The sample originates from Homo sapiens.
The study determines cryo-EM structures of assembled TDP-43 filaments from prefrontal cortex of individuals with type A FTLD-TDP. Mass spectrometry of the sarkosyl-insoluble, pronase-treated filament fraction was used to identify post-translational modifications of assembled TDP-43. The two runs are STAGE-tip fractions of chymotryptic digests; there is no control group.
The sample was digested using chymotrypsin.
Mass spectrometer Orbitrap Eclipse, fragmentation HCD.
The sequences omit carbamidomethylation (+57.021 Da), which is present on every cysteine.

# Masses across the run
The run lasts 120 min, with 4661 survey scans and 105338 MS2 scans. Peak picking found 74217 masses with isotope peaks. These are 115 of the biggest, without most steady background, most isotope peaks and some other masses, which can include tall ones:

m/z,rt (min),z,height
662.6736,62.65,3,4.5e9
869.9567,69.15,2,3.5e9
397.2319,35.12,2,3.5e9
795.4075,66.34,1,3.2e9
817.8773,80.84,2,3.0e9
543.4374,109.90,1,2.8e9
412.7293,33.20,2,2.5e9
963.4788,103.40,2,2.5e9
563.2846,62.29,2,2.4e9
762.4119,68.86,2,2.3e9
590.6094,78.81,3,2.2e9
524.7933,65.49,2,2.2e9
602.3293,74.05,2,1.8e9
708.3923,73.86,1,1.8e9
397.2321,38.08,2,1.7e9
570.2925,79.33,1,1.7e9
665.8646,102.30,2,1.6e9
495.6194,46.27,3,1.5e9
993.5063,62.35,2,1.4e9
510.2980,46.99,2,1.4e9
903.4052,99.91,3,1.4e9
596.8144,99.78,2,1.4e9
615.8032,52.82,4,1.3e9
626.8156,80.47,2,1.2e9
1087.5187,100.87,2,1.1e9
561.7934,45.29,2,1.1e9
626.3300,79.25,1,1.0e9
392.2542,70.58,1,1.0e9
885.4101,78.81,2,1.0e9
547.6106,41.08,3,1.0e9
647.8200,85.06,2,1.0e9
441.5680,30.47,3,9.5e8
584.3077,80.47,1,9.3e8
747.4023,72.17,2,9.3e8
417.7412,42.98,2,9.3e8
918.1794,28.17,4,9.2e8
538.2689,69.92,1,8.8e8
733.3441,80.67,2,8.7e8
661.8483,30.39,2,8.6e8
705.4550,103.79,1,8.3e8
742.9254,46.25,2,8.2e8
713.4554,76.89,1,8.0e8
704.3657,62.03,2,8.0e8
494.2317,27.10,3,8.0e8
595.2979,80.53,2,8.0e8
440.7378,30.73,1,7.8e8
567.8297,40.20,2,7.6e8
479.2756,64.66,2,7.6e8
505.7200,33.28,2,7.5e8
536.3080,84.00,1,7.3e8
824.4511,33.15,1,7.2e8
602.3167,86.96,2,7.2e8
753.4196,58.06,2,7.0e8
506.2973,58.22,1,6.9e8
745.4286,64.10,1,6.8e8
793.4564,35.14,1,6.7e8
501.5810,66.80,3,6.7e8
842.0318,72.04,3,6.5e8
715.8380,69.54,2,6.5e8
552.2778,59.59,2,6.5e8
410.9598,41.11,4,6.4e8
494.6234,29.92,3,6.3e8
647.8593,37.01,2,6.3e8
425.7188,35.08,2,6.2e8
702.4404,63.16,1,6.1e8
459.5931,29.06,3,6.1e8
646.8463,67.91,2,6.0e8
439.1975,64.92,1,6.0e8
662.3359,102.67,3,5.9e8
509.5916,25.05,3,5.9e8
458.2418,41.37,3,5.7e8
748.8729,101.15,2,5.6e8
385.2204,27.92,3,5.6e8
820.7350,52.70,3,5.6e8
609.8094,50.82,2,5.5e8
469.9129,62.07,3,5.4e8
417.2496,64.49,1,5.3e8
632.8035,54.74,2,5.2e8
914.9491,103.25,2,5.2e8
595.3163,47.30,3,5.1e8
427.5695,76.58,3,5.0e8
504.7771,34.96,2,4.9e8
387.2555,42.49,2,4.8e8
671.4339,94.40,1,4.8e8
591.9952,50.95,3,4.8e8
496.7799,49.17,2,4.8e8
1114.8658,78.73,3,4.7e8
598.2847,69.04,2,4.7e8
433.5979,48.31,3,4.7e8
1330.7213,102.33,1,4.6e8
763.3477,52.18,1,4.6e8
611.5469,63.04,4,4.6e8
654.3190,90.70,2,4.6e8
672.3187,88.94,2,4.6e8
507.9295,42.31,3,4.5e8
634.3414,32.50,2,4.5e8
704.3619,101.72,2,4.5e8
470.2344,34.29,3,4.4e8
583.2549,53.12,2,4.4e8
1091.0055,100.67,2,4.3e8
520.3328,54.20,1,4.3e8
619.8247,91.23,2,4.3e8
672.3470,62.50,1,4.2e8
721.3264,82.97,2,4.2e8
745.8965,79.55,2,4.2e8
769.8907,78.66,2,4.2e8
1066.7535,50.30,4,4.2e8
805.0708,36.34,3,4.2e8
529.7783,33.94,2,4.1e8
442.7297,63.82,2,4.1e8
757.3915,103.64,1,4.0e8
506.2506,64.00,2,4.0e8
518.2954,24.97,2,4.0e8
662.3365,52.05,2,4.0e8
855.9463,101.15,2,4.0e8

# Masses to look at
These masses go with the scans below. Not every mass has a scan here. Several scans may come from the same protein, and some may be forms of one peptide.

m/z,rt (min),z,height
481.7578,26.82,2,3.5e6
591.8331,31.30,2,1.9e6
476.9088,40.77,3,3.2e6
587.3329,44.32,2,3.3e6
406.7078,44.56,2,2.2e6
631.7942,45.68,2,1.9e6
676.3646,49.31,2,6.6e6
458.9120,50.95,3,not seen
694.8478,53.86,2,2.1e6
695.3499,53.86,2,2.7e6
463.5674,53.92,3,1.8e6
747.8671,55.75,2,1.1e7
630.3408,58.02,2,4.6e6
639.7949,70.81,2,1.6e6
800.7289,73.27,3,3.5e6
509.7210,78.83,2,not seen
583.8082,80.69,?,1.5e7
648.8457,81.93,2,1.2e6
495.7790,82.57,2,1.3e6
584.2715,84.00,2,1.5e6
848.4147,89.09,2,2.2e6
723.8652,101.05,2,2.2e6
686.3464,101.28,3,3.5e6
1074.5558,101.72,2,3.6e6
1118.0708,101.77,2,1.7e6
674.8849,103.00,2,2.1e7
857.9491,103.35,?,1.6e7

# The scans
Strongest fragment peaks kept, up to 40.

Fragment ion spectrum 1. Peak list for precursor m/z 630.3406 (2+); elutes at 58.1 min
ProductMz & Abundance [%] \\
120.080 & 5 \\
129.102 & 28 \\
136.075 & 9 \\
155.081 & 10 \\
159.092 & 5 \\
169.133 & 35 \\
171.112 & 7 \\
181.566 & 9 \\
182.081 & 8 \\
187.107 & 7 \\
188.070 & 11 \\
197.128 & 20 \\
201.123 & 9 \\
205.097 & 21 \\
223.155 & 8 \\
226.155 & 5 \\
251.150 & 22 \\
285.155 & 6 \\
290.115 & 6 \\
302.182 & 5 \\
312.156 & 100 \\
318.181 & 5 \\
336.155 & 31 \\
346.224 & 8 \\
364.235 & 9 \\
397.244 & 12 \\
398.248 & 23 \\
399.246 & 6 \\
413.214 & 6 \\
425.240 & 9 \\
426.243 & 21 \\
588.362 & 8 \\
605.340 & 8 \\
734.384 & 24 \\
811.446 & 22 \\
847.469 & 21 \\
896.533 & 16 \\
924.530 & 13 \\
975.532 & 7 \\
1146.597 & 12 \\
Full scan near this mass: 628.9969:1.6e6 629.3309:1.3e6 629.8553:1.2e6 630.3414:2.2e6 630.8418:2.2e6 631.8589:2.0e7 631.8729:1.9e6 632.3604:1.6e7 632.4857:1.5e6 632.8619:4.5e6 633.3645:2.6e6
Fragment ions: 336.155: y3 | 734.384: y6 | 811.446: b7 | 847.469: y7 | 896.533: a8 | 924.530: b8 | 1146.597: y10 | 136.075: immonium Y | 605.340: y5 | 182.081: y1 | 975.532: y8 | 171.112: b2 | 285.155: b3 | 413.214: b4
Leading candidate: LGNQIERIPGY [very high, 99%]

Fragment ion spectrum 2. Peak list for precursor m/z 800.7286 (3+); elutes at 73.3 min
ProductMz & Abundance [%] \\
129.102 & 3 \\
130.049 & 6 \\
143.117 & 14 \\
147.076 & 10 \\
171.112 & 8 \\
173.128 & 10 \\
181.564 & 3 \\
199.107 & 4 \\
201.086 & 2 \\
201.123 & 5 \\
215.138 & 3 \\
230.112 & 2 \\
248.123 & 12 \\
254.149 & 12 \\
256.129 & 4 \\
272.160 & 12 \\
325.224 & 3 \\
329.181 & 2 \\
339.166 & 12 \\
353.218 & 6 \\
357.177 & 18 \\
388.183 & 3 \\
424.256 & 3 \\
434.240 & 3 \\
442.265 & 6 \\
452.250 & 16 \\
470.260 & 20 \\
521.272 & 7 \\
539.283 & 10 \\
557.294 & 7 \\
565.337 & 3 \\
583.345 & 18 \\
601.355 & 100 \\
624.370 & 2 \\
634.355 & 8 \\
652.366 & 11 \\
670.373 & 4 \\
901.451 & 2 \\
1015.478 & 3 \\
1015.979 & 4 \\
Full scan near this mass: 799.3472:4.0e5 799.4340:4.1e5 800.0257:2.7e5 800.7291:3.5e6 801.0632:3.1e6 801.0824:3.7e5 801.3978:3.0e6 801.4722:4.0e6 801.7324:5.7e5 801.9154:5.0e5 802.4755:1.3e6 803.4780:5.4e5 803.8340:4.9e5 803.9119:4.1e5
Fragment ions: 143.117: a2 | 254.149: b3-H2O | 272.160: b3 | 248.123: y2 | 147.076: y1 | 171.112: b2 | 442.265: b5 | 130.049: y1-NH3 | 353.218: b4-H2O | 1015.979: y18^2 iso1 | 1015.478: y18^2 | 424.256: b5-H2O | 388.183: y4-H2O | 230.112: y2-H2O
Leading candidate: GITVAELTGDHQLCKEEISATQ [high, 90%]

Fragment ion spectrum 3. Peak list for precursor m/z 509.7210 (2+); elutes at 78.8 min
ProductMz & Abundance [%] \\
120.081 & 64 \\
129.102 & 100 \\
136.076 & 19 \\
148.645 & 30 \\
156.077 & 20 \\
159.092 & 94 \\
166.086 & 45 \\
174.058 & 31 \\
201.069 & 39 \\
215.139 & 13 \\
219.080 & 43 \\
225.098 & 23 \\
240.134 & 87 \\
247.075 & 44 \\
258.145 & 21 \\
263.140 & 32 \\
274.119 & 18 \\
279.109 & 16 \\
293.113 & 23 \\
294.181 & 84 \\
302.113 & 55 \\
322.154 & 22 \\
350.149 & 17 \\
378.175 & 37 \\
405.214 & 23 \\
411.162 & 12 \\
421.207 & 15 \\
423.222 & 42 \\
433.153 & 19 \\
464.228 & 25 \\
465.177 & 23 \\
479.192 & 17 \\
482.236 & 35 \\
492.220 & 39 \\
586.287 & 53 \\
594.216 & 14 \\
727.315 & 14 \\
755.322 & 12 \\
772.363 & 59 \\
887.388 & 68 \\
Fragment ions: 159.092: immonium W | 240.134: EK-H2O internal | 294.181: y2 | 887.388: y6 | 120.081: immonium F | 772.363: y5 | 302.113: DW internal | 586.287: y4 | 166.086: y1 | 247.075: b2 | 219.080: a2 | 423.222: y3 | 378.175: y5-NH3^2 | 293.113: YE internal | 465.177: DWY internal | 405.214: y3-H2O | 322.154: WY-CO internal | 258.145: EK internal | 136.076: immonium Y | 433.153: b3 | 274.119: DW-CO internal | 479.192: WYE internal | 350.149: WY internal | 421.207: YEK internal | 594.216: DWYE internal
Leading candidate: MDWYEKF [very high, 99%]

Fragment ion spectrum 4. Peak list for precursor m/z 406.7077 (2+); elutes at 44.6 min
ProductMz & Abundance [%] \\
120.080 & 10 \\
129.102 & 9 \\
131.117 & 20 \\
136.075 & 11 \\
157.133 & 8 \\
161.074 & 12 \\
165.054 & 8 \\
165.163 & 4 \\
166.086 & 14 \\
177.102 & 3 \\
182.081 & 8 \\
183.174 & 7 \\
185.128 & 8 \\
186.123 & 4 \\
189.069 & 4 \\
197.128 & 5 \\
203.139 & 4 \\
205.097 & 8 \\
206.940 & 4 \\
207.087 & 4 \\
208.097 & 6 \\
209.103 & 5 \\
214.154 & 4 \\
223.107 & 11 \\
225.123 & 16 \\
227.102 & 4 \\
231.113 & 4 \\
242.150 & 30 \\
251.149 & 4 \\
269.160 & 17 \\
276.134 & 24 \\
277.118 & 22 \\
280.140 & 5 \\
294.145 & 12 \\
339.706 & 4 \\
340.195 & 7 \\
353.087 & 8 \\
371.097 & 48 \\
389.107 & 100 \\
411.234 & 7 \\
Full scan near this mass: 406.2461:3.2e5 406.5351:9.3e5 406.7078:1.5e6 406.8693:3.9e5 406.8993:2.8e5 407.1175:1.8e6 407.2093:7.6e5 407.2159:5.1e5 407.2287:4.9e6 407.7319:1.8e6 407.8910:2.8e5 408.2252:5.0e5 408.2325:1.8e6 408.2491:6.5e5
Fragment ions: 269.160: y2 | 161.074: a2 | 411.234: y4 | 340.195: y3 | 251.149: y2-H2O | 189.069: b2
Leading candidate: GMNVAAHL [high, 90%]

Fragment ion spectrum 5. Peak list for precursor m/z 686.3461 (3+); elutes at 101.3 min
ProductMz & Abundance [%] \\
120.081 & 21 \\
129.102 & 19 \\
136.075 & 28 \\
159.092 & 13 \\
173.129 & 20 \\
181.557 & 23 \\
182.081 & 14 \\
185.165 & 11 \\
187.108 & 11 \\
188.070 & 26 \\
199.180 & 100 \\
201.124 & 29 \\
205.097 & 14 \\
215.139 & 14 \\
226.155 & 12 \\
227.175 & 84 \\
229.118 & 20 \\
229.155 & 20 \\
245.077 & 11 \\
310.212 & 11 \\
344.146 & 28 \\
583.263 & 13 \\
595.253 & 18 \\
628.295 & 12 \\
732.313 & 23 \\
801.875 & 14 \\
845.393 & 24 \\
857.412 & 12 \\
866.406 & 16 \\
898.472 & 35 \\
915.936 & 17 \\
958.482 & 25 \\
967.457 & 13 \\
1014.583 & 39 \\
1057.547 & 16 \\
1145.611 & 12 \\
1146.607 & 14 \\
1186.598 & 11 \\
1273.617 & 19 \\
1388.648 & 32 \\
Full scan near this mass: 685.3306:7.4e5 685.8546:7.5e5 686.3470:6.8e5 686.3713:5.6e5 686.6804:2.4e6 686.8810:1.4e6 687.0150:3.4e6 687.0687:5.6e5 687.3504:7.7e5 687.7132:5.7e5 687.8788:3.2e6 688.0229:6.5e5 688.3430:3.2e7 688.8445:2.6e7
Fragment ions: 199.180: a2 | 227.175: b2 | 1388.648: y11 | 201.124: VE-CO internal | 136.075: immonium Y | 344.146: VED internal | 958.482: y7 | 845.393: y6 | 732.313: y5 | 120.081: immonium F | 229.118: VE internal | 1273.617: y10 | 595.253: y4 | 915.936: y15^2 | 866.406: y14^2 | 1057.547: y8 | 801.875: y13^2 | 245.077: ED internal | 1186.598: y9
Leading candidate: ILVEDVDSEVILHHEYF [very high, 99%]

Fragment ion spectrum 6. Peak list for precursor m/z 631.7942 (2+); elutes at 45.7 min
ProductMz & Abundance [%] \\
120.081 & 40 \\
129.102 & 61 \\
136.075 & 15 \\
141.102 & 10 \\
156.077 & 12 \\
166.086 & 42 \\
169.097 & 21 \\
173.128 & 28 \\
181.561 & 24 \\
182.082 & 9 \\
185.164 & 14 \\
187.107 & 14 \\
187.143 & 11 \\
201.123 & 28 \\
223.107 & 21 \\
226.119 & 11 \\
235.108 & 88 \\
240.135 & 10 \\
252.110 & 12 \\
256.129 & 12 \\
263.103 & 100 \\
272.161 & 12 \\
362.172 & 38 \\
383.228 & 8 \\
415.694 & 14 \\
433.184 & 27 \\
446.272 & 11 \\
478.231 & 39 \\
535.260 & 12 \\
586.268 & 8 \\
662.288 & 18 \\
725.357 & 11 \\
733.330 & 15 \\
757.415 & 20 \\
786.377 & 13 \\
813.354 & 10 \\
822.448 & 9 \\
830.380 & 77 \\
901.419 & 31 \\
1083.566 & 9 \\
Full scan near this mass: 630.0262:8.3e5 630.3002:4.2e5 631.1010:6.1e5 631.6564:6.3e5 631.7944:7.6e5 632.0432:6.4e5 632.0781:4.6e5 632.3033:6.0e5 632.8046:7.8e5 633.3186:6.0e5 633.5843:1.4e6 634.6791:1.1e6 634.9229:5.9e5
Fragment ions: 263.103: b2 | 235.108: a2 | 830.380: y8 | 120.081: immonium F | 362.172: b3 | 901.419: y9 | 433.184: y3 | 169.097: AP internal | 662.288: y6 | 733.330: y7 | 136.075: immonium Y | 415.694: y8^2 | 535.260: PATGAH internal | 252.110: HN internal | 141.102: AP-CO internal | 240.135: APA internal | 813.354: y8-NH3 | 182.082: y1
Leading candidate: DFVAPATGAHNY [very high, 99%]

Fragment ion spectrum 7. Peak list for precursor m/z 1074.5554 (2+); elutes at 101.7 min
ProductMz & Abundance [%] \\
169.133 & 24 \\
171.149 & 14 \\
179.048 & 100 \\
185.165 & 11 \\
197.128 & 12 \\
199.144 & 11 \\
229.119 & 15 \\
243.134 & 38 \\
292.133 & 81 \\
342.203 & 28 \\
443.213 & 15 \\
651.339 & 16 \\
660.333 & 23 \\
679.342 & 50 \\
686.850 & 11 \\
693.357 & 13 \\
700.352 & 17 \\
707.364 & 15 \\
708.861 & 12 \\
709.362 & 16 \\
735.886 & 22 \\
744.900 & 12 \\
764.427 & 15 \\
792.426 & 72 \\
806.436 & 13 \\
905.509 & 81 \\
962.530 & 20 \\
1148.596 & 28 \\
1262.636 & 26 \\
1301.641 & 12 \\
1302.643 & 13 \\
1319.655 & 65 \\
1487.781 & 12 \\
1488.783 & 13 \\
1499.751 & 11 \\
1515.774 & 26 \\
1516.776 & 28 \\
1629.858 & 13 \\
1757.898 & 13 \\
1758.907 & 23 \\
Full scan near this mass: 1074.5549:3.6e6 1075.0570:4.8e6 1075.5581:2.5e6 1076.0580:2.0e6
Fragment ions: 179.048: y1 | 292.133: y2 | 905.509: b8 | 792.426: b7 | 1319.655: b13 | 679.342: b6 | 243.134: LE internal | 342.203: VLE internal | 1516.776: b15 iso1 | 1148.596: b11 | 1262.636: b12 | 1515.774: b15 | 169.133: PV-CO internal | 1758.907: b17 iso1 | 660.333: b13^2 | 962.530: b9 | 700.352: b14-NH3^2 | 709.362: b14^2 iso1 | 764.427: a7 | 443.213: b4 | 229.119: EV internal | 171.149: a2 | 1757.898: b17 | 1488.783: a15 iso1 | 1302.643: b13-NH3 | 1487.781: a15 | 708.861: b14^2 | 1301.641: b13-H2O | 197.128: PV internal | 199.144: b2
Leading candidate: VVDEVHLIGGENGPVLEVIC [very high, 99%]

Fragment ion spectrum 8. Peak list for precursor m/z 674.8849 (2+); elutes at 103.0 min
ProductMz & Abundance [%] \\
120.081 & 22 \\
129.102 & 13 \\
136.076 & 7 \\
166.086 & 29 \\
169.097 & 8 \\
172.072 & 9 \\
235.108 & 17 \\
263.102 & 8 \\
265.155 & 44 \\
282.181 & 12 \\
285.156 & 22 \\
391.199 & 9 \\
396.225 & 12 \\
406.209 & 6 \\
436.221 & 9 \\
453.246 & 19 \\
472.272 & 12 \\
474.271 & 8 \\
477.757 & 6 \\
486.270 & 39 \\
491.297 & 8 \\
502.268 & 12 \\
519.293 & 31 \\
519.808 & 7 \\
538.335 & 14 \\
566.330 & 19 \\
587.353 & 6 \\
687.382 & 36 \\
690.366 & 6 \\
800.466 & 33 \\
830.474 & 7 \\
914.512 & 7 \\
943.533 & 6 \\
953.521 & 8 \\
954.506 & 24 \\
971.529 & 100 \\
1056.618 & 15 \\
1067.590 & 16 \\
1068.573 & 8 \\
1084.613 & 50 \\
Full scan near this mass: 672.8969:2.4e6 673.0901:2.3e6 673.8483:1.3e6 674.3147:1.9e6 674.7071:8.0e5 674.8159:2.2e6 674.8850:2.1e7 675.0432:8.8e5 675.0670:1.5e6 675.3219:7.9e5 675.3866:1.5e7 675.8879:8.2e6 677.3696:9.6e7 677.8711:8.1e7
Fragment ions: 971.529: b9 | 1084.613: b10 | 265.155: y2 | 486.270: b9^2 | 687.382: b6 | 800.466: b7 | 519.293: b4 | 166.086: y1 | 954.506: b9-NH3 | 120.081: immonium F | 285.156: ING internal | 453.246: PAING internal | 566.330: PAINGI internal | 1067.590: b10-NH3 | 1056.618: a10 | 396.225: PAIN internal | 502.268: b4-NH3 | 282.181: LPA internal | 391.199: NYL internal | 172.072: NG internal | 953.521: b9-H2O | 491.297: a4 | 169.097: PA internal | 830.474: y8 | 136.076: immonium Y | 914.512: b8 | 943.533: a9 | 406.209: b3 | 477.757: b9-NH3^2
Leading candidate: KNYLPAINGIVF [very high, 99%]

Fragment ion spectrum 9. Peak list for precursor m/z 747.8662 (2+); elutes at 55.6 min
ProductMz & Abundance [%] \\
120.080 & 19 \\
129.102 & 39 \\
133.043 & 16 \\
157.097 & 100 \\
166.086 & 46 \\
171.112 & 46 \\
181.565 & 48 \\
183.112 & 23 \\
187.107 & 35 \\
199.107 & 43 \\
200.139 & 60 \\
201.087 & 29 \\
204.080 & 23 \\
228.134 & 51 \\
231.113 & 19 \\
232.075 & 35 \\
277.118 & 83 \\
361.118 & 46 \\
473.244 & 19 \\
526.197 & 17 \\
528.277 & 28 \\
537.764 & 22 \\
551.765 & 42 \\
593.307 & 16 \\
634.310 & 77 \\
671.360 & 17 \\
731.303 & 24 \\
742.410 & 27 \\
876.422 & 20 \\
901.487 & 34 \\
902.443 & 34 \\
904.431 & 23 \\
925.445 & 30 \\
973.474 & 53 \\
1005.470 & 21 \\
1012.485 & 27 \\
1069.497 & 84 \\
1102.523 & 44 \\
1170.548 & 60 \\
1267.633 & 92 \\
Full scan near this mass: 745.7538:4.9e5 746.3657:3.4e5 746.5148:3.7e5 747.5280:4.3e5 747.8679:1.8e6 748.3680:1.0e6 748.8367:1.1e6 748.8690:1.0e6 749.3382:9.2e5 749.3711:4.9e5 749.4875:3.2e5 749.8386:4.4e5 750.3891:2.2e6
Fragment ions: 157.097: b2 | 1069.497: y10 | 277.118: y2-H2O | 634.310: y12^2 | 1170.548: y11 | 200.139: a3 | 228.134: b3 | 171.112: PT-CO internal | 361.118: CAE internal | 166.086: y1 | 199.107: PT internal | 129.102: a2 | 232.075: CA internal | 925.445: y8 | 201.087: AE internal | 528.277: PTGSGK internal | 1012.485: y9 | 204.080: CA-CO internal | 120.080: immonium F | 526.197: y4 | 133.043: immonium C(cam)
Leading candidate: VGAPTGSGKTICAEF [very high, 99%]

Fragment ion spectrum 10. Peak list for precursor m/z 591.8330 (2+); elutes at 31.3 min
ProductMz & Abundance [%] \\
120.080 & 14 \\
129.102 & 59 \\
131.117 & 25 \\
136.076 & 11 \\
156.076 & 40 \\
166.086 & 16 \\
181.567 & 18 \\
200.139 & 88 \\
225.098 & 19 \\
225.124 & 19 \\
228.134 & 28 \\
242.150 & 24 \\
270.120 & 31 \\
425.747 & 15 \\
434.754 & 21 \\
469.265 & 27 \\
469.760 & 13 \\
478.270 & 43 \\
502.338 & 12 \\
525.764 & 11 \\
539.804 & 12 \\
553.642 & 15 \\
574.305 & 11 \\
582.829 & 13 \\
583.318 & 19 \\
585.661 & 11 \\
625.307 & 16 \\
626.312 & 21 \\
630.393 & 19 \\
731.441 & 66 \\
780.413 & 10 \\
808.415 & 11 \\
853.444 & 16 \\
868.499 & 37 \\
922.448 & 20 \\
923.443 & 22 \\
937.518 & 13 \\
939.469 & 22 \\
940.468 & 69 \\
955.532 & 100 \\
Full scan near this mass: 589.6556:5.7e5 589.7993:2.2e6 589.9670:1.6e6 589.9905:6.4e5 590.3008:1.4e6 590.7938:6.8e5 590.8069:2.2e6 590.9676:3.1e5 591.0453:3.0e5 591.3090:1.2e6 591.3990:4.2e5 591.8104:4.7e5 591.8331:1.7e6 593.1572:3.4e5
Fragment ions: 955.532: y8 | 200.139: a2 | 731.441: y6 | 478.270: y8^2 | 868.499: y7 | 228.134: b2 | 469.265: y8-H2O^2 | 434.754: y7^2 | 630.393: y5 | 225.098: SH internal | 583.318: parent-NH3^2 | 425.747: y7-H2O^2 | 937.518: y8-H2O | 582.829: parent-H2O^2 | 469.760: y8-NH3^2 | 502.338: y4
Leading candidate: NISHTQTRLL [high, 95%]

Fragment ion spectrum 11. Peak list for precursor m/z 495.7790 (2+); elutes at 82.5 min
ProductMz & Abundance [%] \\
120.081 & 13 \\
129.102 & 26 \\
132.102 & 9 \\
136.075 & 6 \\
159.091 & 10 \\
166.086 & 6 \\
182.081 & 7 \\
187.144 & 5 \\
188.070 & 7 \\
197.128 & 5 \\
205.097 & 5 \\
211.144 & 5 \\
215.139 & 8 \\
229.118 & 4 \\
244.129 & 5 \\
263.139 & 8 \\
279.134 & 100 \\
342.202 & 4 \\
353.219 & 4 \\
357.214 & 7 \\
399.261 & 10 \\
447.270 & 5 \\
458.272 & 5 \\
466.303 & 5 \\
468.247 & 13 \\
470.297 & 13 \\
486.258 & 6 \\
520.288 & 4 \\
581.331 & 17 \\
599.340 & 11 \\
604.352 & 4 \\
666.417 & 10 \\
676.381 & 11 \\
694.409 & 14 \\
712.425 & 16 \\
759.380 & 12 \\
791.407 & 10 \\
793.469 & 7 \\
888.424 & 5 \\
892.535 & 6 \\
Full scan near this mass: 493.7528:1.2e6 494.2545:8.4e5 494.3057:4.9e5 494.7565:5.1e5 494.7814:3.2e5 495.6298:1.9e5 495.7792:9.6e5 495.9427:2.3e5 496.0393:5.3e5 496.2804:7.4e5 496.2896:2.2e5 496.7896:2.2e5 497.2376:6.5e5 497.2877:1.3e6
Fragment ions: 279.134: y2 | 581.331: b5-H2O | 712.425: b6 | 694.409: b6-H2O | 468.247: b4-H2O | 470.297: LKDL internal | 599.340: b5 | 215.139: a2 | 182.081: y1 | 357.214: LKD internal | 136.075: immonium Y | 486.258: b4 | 244.129: KD internal | 211.144: LP internal | 229.118: DL internal | 342.202: DLL internal | 353.219: b3-H2O
Leading candidate: ELKDLLPY [very high, 99%]

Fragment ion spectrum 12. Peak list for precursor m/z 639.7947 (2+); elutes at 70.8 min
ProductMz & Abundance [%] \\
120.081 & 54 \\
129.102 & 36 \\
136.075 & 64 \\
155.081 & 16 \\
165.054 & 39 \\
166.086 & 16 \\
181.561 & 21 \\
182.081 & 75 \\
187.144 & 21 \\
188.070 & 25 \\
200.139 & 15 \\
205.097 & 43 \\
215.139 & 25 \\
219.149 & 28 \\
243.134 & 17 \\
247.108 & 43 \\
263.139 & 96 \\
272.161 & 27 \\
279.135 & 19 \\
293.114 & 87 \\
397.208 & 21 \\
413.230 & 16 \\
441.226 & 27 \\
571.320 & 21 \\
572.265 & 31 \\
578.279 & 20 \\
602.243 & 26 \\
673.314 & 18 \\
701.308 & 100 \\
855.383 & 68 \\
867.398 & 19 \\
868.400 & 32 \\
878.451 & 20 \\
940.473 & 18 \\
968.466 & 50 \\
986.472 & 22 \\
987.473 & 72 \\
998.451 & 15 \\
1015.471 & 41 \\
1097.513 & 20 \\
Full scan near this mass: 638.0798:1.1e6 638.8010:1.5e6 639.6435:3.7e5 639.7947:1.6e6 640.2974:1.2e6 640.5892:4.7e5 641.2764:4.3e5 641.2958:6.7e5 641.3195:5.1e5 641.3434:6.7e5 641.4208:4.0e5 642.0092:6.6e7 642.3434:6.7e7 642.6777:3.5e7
Fragment ions: 701.308: b6 | 293.114: y2-H2O | 182.081: y1 | 855.383: b8 | 136.075: immonium Y | 120.081: immonium F | 968.466: b9 | 205.097: FG internal | 572.265: b5 | 219.149: a2 | 441.226: b4 | 215.139: LE-CO internal | 397.208: EPGL internal | 1097.513: b10 | 578.279: y5 | 940.473: a9 | 673.314: a6 | 243.134: LE internal | 155.081: PG internal | 413.230: a4
Leading candidate: VFGHMEPGLEY [very high, 99%]

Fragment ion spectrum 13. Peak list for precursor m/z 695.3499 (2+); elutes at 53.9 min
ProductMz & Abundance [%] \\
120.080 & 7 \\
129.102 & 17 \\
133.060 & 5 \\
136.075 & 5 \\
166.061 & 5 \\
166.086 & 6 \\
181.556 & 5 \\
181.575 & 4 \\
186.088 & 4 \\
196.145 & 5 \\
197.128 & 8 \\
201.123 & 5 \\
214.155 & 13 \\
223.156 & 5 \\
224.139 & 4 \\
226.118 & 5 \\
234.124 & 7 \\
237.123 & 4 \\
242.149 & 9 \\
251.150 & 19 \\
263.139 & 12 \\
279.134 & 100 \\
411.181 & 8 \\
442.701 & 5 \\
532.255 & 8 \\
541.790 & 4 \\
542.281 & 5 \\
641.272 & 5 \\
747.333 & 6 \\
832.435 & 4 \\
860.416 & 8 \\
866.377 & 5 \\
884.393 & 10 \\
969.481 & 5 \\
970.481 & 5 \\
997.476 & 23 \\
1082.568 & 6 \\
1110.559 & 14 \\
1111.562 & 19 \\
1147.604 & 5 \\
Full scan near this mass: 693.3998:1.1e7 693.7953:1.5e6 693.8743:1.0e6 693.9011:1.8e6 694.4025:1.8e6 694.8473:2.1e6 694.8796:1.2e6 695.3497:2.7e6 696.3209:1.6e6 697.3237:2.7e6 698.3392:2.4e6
Fragment ions: 279.134: y2 | 997.476: b8 | 251.150: b2 | 1111.562: b9 iso1 | 1110.559: b9 | 884.393: b7 | 411.181: b3 | 1082.568: a9 | 442.701: b7^2 | 970.481: a8 iso1 | 223.156: a2 | 136.075: immonium Y | 641.272: b5 | 866.377: b7-H2O | 969.481: a8
Leading candidate: LHCTEKDLIPY selected as M+1 [very high, 99%]

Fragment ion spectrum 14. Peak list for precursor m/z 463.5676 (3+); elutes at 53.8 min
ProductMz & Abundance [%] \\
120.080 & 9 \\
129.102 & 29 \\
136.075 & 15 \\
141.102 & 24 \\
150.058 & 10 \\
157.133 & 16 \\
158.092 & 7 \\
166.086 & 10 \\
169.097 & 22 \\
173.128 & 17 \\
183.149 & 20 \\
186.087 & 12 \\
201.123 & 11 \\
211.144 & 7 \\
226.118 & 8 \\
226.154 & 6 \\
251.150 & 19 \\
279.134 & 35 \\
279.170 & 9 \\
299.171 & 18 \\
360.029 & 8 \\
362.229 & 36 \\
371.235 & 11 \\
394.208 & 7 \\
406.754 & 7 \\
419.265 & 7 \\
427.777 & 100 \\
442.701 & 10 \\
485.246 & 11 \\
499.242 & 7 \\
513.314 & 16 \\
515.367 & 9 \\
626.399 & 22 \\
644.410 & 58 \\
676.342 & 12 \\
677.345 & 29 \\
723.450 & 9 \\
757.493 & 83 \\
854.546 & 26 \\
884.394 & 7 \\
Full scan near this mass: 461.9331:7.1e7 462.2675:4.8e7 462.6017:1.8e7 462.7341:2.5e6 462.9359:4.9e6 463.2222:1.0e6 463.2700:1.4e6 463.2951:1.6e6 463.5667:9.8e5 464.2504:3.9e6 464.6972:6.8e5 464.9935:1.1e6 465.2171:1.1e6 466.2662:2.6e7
Fragment ions: 279.134: y2 | 251.150: b2 | 136.075: immonium Y | 442.701: b7^2 | 499.242: b8^2 | 884.394: b7
Leading candidate: LHCTEKDLIPY [high, 90%]

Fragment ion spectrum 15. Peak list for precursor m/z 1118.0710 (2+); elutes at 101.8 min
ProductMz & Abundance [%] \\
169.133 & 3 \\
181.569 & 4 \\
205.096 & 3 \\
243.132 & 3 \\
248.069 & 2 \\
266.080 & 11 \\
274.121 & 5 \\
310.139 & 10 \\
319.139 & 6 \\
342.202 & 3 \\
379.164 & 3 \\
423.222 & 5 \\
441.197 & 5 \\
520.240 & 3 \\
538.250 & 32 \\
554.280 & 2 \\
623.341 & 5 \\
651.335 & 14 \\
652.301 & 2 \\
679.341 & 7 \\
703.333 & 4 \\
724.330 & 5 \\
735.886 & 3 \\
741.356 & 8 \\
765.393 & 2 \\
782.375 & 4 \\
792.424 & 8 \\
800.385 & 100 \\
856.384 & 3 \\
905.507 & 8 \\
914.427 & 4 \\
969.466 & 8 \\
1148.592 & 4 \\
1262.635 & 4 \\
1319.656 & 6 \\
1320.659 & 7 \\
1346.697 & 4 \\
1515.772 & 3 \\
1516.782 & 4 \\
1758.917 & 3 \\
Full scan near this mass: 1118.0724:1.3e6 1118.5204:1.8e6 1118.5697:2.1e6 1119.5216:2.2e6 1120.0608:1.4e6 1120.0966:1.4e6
Against scan 7, this peptide measures about 87.03 Da heavier. The peaks in common include scan 7's b6, b7, b8, b11, b12, b13 and b15. Moved by the same mass: that scan's y1 to 266.080 (y2 here), y2 to 379.164 (y3 here).
Fragment ions: 266.080: y2 | 905.507: b8 | 792.424: b7 | 679.341: b6 | 1320.659: b13 iso1 | 1319.656: b13 | 1516.782: b15 iso1 | 1148.592: b11 | 1262.635: b12 | 342.202: VLE internal | 1515.772: b15 | 379.164: y3 | 248.069: y2-H2O
Leading candidate: VVDEVHLIGGENGPVLEVICS [high, 90%]

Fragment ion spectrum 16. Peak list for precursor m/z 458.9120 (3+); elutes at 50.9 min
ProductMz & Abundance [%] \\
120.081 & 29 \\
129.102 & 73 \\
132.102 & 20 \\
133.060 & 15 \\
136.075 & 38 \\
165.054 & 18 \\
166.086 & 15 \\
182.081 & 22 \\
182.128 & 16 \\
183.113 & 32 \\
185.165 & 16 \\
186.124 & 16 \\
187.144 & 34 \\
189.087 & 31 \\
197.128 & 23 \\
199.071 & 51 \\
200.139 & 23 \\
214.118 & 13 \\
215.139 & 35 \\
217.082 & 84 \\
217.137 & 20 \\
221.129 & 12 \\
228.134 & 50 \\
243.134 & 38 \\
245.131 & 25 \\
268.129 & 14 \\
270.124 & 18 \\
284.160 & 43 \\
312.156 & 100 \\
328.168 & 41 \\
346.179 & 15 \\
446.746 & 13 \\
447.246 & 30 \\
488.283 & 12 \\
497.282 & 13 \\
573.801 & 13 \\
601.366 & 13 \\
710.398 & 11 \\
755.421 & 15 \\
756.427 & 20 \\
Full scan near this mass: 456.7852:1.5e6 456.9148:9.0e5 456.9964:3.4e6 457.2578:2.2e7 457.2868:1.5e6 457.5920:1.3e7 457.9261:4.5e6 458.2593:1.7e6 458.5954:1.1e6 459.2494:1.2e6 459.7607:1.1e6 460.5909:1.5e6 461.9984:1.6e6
Fragment ions: 312.156: b3-NH3 | 228.134: b2 | 136.075: immonium Y | 200.139: a2 | 182.081: y1 | 573.801: y10^2
Leading candidate: QVTELGRIASHY selected as M+1 [very low, 35%]

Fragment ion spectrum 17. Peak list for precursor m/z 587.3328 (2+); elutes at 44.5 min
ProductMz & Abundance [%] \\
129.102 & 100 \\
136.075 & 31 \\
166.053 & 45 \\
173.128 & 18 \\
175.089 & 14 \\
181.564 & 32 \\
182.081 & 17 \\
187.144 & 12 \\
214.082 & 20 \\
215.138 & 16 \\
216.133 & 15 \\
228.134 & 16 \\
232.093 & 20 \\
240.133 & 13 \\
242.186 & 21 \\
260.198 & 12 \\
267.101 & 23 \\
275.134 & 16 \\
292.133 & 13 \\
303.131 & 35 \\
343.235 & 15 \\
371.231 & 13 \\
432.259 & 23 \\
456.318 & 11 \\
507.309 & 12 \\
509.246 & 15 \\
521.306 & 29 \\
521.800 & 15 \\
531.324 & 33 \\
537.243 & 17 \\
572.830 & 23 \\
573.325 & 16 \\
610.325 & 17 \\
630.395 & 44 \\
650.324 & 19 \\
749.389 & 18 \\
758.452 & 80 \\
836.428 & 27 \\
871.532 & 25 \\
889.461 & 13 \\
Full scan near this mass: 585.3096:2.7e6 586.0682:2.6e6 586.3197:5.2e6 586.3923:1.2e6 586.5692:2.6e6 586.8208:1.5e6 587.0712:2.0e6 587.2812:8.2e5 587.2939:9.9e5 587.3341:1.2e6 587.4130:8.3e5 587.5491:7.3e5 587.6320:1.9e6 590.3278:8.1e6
Fragment ions: 758.452: y7 | 630.395: y6 | 303.131: b4 | 531.324: y5 | 871.532: y8 | 432.259: y4 | 232.093: b3 | 214.082: b3-H2O | 275.134: a4
Leading candidate: SSGAIQVVVASR [very high, 99%]

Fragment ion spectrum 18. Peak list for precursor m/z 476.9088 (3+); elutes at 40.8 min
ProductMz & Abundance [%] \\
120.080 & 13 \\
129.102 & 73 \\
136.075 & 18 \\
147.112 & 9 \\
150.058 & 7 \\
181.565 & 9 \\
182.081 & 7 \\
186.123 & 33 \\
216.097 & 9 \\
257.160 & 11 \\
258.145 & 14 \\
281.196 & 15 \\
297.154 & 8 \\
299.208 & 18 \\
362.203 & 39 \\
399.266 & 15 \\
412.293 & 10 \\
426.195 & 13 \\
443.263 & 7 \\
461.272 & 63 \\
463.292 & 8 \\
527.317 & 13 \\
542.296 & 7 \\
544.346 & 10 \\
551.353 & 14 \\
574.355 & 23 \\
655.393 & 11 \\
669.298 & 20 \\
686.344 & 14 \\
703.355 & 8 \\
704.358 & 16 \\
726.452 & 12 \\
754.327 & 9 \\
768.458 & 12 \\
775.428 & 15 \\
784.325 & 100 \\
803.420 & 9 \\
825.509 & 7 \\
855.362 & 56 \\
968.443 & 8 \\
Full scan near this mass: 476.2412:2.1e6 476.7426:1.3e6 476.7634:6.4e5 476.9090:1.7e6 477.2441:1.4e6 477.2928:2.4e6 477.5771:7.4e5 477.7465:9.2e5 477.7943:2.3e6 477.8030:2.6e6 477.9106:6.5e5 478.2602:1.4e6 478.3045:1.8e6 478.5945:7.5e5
Fragment ions: 784.325: b6 | 129.102: y1-H2O | 461.272: y4 | 855.362: b7 | 362.203: y3 | 574.355: y5 | 669.298: b5 | 136.075: immonium Y | 258.145: y2-NH3 | 120.080: immonium F | 257.160: y2-H2O | 216.097: SQ internal | 147.112: y1 | 968.443: b8 | 443.263: y4-H2O
Leading candidate: SRFYDDAIVSQK [very high, 99%]

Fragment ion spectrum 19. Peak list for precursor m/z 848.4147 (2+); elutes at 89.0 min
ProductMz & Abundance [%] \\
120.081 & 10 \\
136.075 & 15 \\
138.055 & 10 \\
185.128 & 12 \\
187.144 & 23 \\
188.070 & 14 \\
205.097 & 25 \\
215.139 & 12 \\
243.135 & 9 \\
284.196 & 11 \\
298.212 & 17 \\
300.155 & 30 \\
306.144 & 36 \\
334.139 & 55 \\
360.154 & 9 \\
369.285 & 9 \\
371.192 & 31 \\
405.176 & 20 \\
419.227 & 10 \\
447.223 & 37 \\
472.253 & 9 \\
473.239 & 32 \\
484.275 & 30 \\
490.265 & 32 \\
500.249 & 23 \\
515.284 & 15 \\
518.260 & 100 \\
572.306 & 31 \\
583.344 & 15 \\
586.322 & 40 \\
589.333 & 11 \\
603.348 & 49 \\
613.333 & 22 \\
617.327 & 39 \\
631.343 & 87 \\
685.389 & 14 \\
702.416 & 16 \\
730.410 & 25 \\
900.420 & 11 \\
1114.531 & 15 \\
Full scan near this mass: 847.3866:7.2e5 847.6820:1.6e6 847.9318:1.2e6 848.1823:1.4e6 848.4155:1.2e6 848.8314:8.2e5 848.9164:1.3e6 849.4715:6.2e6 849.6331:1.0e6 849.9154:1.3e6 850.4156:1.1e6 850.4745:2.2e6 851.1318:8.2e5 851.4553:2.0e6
Fragment ions: 586.322: b5 | 306.144: y2 | 205.097: y1 | 187.144: a2 | 1114.531: b10 | 136.075: immonium Y | 215.139: b2 | 419.227: y3
Leading candidate: TIENKQDAVDYLTW [very high, 99%]

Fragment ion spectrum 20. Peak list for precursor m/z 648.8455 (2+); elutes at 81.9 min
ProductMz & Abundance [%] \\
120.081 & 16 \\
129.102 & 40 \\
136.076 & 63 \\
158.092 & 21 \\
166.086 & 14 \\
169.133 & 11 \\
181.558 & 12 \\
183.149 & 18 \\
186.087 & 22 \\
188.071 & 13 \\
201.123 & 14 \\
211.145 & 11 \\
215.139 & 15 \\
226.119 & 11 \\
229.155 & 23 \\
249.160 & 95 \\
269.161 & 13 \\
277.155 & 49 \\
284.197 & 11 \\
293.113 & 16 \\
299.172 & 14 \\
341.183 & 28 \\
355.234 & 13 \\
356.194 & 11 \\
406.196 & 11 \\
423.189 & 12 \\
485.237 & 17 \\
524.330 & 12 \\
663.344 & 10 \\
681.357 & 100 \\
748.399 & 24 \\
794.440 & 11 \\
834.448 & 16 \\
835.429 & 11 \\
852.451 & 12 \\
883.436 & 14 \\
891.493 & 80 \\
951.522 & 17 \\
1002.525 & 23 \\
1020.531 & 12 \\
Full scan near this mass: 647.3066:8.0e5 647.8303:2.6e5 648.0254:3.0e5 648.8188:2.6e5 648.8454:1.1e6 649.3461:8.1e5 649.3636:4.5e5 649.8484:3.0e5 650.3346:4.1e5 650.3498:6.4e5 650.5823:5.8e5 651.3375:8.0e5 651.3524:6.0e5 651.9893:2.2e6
Fragment ions: 681.357: y6 | 249.160: a2 | 891.493: y8 | 136.076: immonium Y | 277.155: b2 | 341.183: y6^2 | 1002.525: y9-H2O | 183.149: PL-CO internal | 485.237: y4 | 293.113: YE internal | 269.161: y2 | 1020.531: y9 | 356.194: y3 | 406.196: b3 | 794.440: y7 | 211.145: PL internal | 663.344: y6-H2O
Leading candidate: LYEPLPVESHL [very high, 99%]

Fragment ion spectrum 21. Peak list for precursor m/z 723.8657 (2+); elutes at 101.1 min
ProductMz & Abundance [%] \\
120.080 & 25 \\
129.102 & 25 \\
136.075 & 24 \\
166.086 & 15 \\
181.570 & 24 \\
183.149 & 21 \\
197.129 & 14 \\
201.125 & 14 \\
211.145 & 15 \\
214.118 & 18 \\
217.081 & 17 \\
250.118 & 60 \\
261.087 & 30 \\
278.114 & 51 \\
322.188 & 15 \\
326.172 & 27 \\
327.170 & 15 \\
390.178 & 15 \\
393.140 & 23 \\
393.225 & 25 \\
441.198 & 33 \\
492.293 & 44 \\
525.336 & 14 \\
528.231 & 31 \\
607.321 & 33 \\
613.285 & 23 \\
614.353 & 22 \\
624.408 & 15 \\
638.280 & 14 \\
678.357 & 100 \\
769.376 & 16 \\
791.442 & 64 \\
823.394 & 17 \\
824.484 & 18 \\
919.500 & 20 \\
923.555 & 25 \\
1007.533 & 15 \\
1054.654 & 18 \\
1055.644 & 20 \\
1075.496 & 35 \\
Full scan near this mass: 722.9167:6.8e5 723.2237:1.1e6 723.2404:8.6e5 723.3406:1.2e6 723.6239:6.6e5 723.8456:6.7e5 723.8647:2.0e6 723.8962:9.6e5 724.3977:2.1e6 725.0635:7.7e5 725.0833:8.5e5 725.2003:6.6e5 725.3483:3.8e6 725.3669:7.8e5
Fragment ions: 678.357: y6 | 791.442: y7 | 492.293: y4 | 607.321: y5 | 441.198: b4 | 528.231: b5 | 326.172: b3 | 393.225: y3 | 120.080: immonium F | 919.500: y8 | 217.081: TD internal | 769.376: b7 | 322.188: y2 | 166.086: y1 | 197.129: a2 | 638.280: b6-H2O
Leading candidate: (-17.03)-QLTDSQIADVARF [very high, 99%]

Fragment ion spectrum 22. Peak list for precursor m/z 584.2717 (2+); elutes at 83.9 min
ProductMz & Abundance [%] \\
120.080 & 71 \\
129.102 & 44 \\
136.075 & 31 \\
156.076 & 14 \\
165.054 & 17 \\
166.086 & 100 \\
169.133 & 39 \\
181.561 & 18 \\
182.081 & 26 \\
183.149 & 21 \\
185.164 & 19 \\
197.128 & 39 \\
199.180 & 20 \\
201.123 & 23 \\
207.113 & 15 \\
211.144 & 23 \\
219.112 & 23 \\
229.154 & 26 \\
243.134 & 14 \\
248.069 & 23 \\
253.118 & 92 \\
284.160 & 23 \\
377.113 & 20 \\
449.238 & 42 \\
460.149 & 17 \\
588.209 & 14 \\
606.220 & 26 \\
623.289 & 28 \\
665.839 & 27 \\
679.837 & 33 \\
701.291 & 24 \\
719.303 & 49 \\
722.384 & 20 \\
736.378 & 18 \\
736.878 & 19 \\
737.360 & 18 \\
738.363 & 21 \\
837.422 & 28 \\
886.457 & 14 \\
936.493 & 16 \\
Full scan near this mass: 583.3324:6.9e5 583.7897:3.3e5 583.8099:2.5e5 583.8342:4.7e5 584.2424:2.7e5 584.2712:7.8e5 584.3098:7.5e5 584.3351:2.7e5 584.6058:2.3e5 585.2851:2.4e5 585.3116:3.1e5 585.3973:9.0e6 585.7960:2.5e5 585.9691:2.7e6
Fragment ions: 166.086: y1 | 253.118: y2 | 120.080: immonium F | 719.303: b6 | 449.238: y4 | 169.133: PV-CO internal | 197.128: PV internal | 606.220: b5 | 701.291: b6-H2O | 248.069: b2 | 211.144: LP internal | 284.160: PVS internal | 183.149: LP-CO internal | 377.113: b3 | 460.149: b4-H2O | 588.209: b5-H2O
Leading candidate: SCETQLPVSF [very high, 99%]

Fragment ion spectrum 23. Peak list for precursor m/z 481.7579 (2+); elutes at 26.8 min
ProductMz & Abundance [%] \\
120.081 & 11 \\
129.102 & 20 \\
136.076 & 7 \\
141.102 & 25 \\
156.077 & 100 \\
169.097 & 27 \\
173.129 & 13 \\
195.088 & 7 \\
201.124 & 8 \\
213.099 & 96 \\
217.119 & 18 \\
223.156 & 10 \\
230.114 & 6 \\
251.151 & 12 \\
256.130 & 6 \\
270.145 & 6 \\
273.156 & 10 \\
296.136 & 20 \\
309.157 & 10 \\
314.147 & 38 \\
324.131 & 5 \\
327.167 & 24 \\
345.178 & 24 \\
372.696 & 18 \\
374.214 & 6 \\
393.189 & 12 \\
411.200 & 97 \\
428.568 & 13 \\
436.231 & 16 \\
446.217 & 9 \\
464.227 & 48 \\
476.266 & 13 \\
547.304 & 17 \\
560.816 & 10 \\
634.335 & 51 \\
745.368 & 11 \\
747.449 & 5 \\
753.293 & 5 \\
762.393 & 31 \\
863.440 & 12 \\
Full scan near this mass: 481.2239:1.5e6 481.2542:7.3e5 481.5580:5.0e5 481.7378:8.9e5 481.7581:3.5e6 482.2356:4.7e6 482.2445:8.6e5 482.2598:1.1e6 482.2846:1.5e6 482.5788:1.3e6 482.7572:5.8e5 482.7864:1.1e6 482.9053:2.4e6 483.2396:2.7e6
Fragment ions: 634.335: y6 | 762.393: y7 | 372.696: y7-H2O^2 | 547.304: y5 | 476.266: y4 | 173.129: a2 | 863.440: y8 | 745.368: y7-NH3 | 309.157: y6-NH3^2 | 201.124: b2
Leading candidate: VTQSAGRLM [very high, 99%]

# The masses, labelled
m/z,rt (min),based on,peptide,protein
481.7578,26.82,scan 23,VTQSAGRLM,SNRNP200
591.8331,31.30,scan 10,NISHTQTRLL,SNRNP200
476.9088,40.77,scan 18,SRFYDDAIVSQK,SNRNP200
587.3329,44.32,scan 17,SSGAIQVVVASR,SNRNP200
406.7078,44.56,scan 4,GMNVAAHL,SNRNP200
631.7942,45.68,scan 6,DFVAPATGAHNY,SNRNP200
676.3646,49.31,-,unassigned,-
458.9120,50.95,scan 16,QVTELGRIASHY selected as M+1 (only a guess),"SNRNP200, if the peptide is right"
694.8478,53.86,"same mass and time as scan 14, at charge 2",LHCTEKDLIPY,SNRNP200
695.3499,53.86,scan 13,LHCTEKDLIPY selected as M+1,SNRNP200
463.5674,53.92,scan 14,LHCTEKDLIPY,SNRNP200
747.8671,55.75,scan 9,VGAPTGSGKTICAEF,SNRNP200
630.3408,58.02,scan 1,LGNQIERIPGY,ECM2
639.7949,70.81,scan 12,VFGHMEPGLEY,ECM2
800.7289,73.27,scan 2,GITVAELTGDHQLCKEEISATQ,SNRNP200
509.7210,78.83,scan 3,MDWYEKF,SNRNP200
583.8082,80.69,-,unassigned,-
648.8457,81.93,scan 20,LYEPLPVESHL,SNRNP200
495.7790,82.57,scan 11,ELKDLLPY,SNRNP200
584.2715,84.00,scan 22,SCETQLPVSF,SNRNP200
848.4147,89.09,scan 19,TIENKQDAVDYLTW,SNRNP200
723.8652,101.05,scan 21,(-17.03)-QLTDSQIADVARF,SNRNP200
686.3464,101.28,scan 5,ILVEDVDSEVILHHEYF,SNRNP200
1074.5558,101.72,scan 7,VVDEVHLIGGENGPVLEVIC,SNRNP200
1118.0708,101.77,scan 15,VVDEVHLIGGENGPVLEVICS,SNRNP200
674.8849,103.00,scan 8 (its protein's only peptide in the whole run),KNYLPAINGIVF,SAR1A (or a close relative) (rests on one peptide)
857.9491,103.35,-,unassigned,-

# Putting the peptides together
- Scans 1 and 12: 2 peptides of Extracellular matrix protein 2 (ECM2, O94769). These scans cover residues 564-585 of its 699 residues.
- Scans 2, 3, 4, 5, 6, 7, 9, 10, 11, 13, 14, 15, 17, 18, 19, 20, 21, 22 and 23: 18 peptides of U5 small nuclear ribonucleoprotein 200 kDa helicase (SNRNP200, O75643). These scans cover residues 273-284, 563-584, 773-780, 1084-1092, 1223-1239, 1277-1286, 1348-1362, 1391-1397, 1452-1472, 1531-1540, 1590-1600, 1637-1648, 1653-1660, 1718-1728, 1744-1757, 1998-2010 and 2093-2104 of its 2136 residues. Scan 16 may belong here too.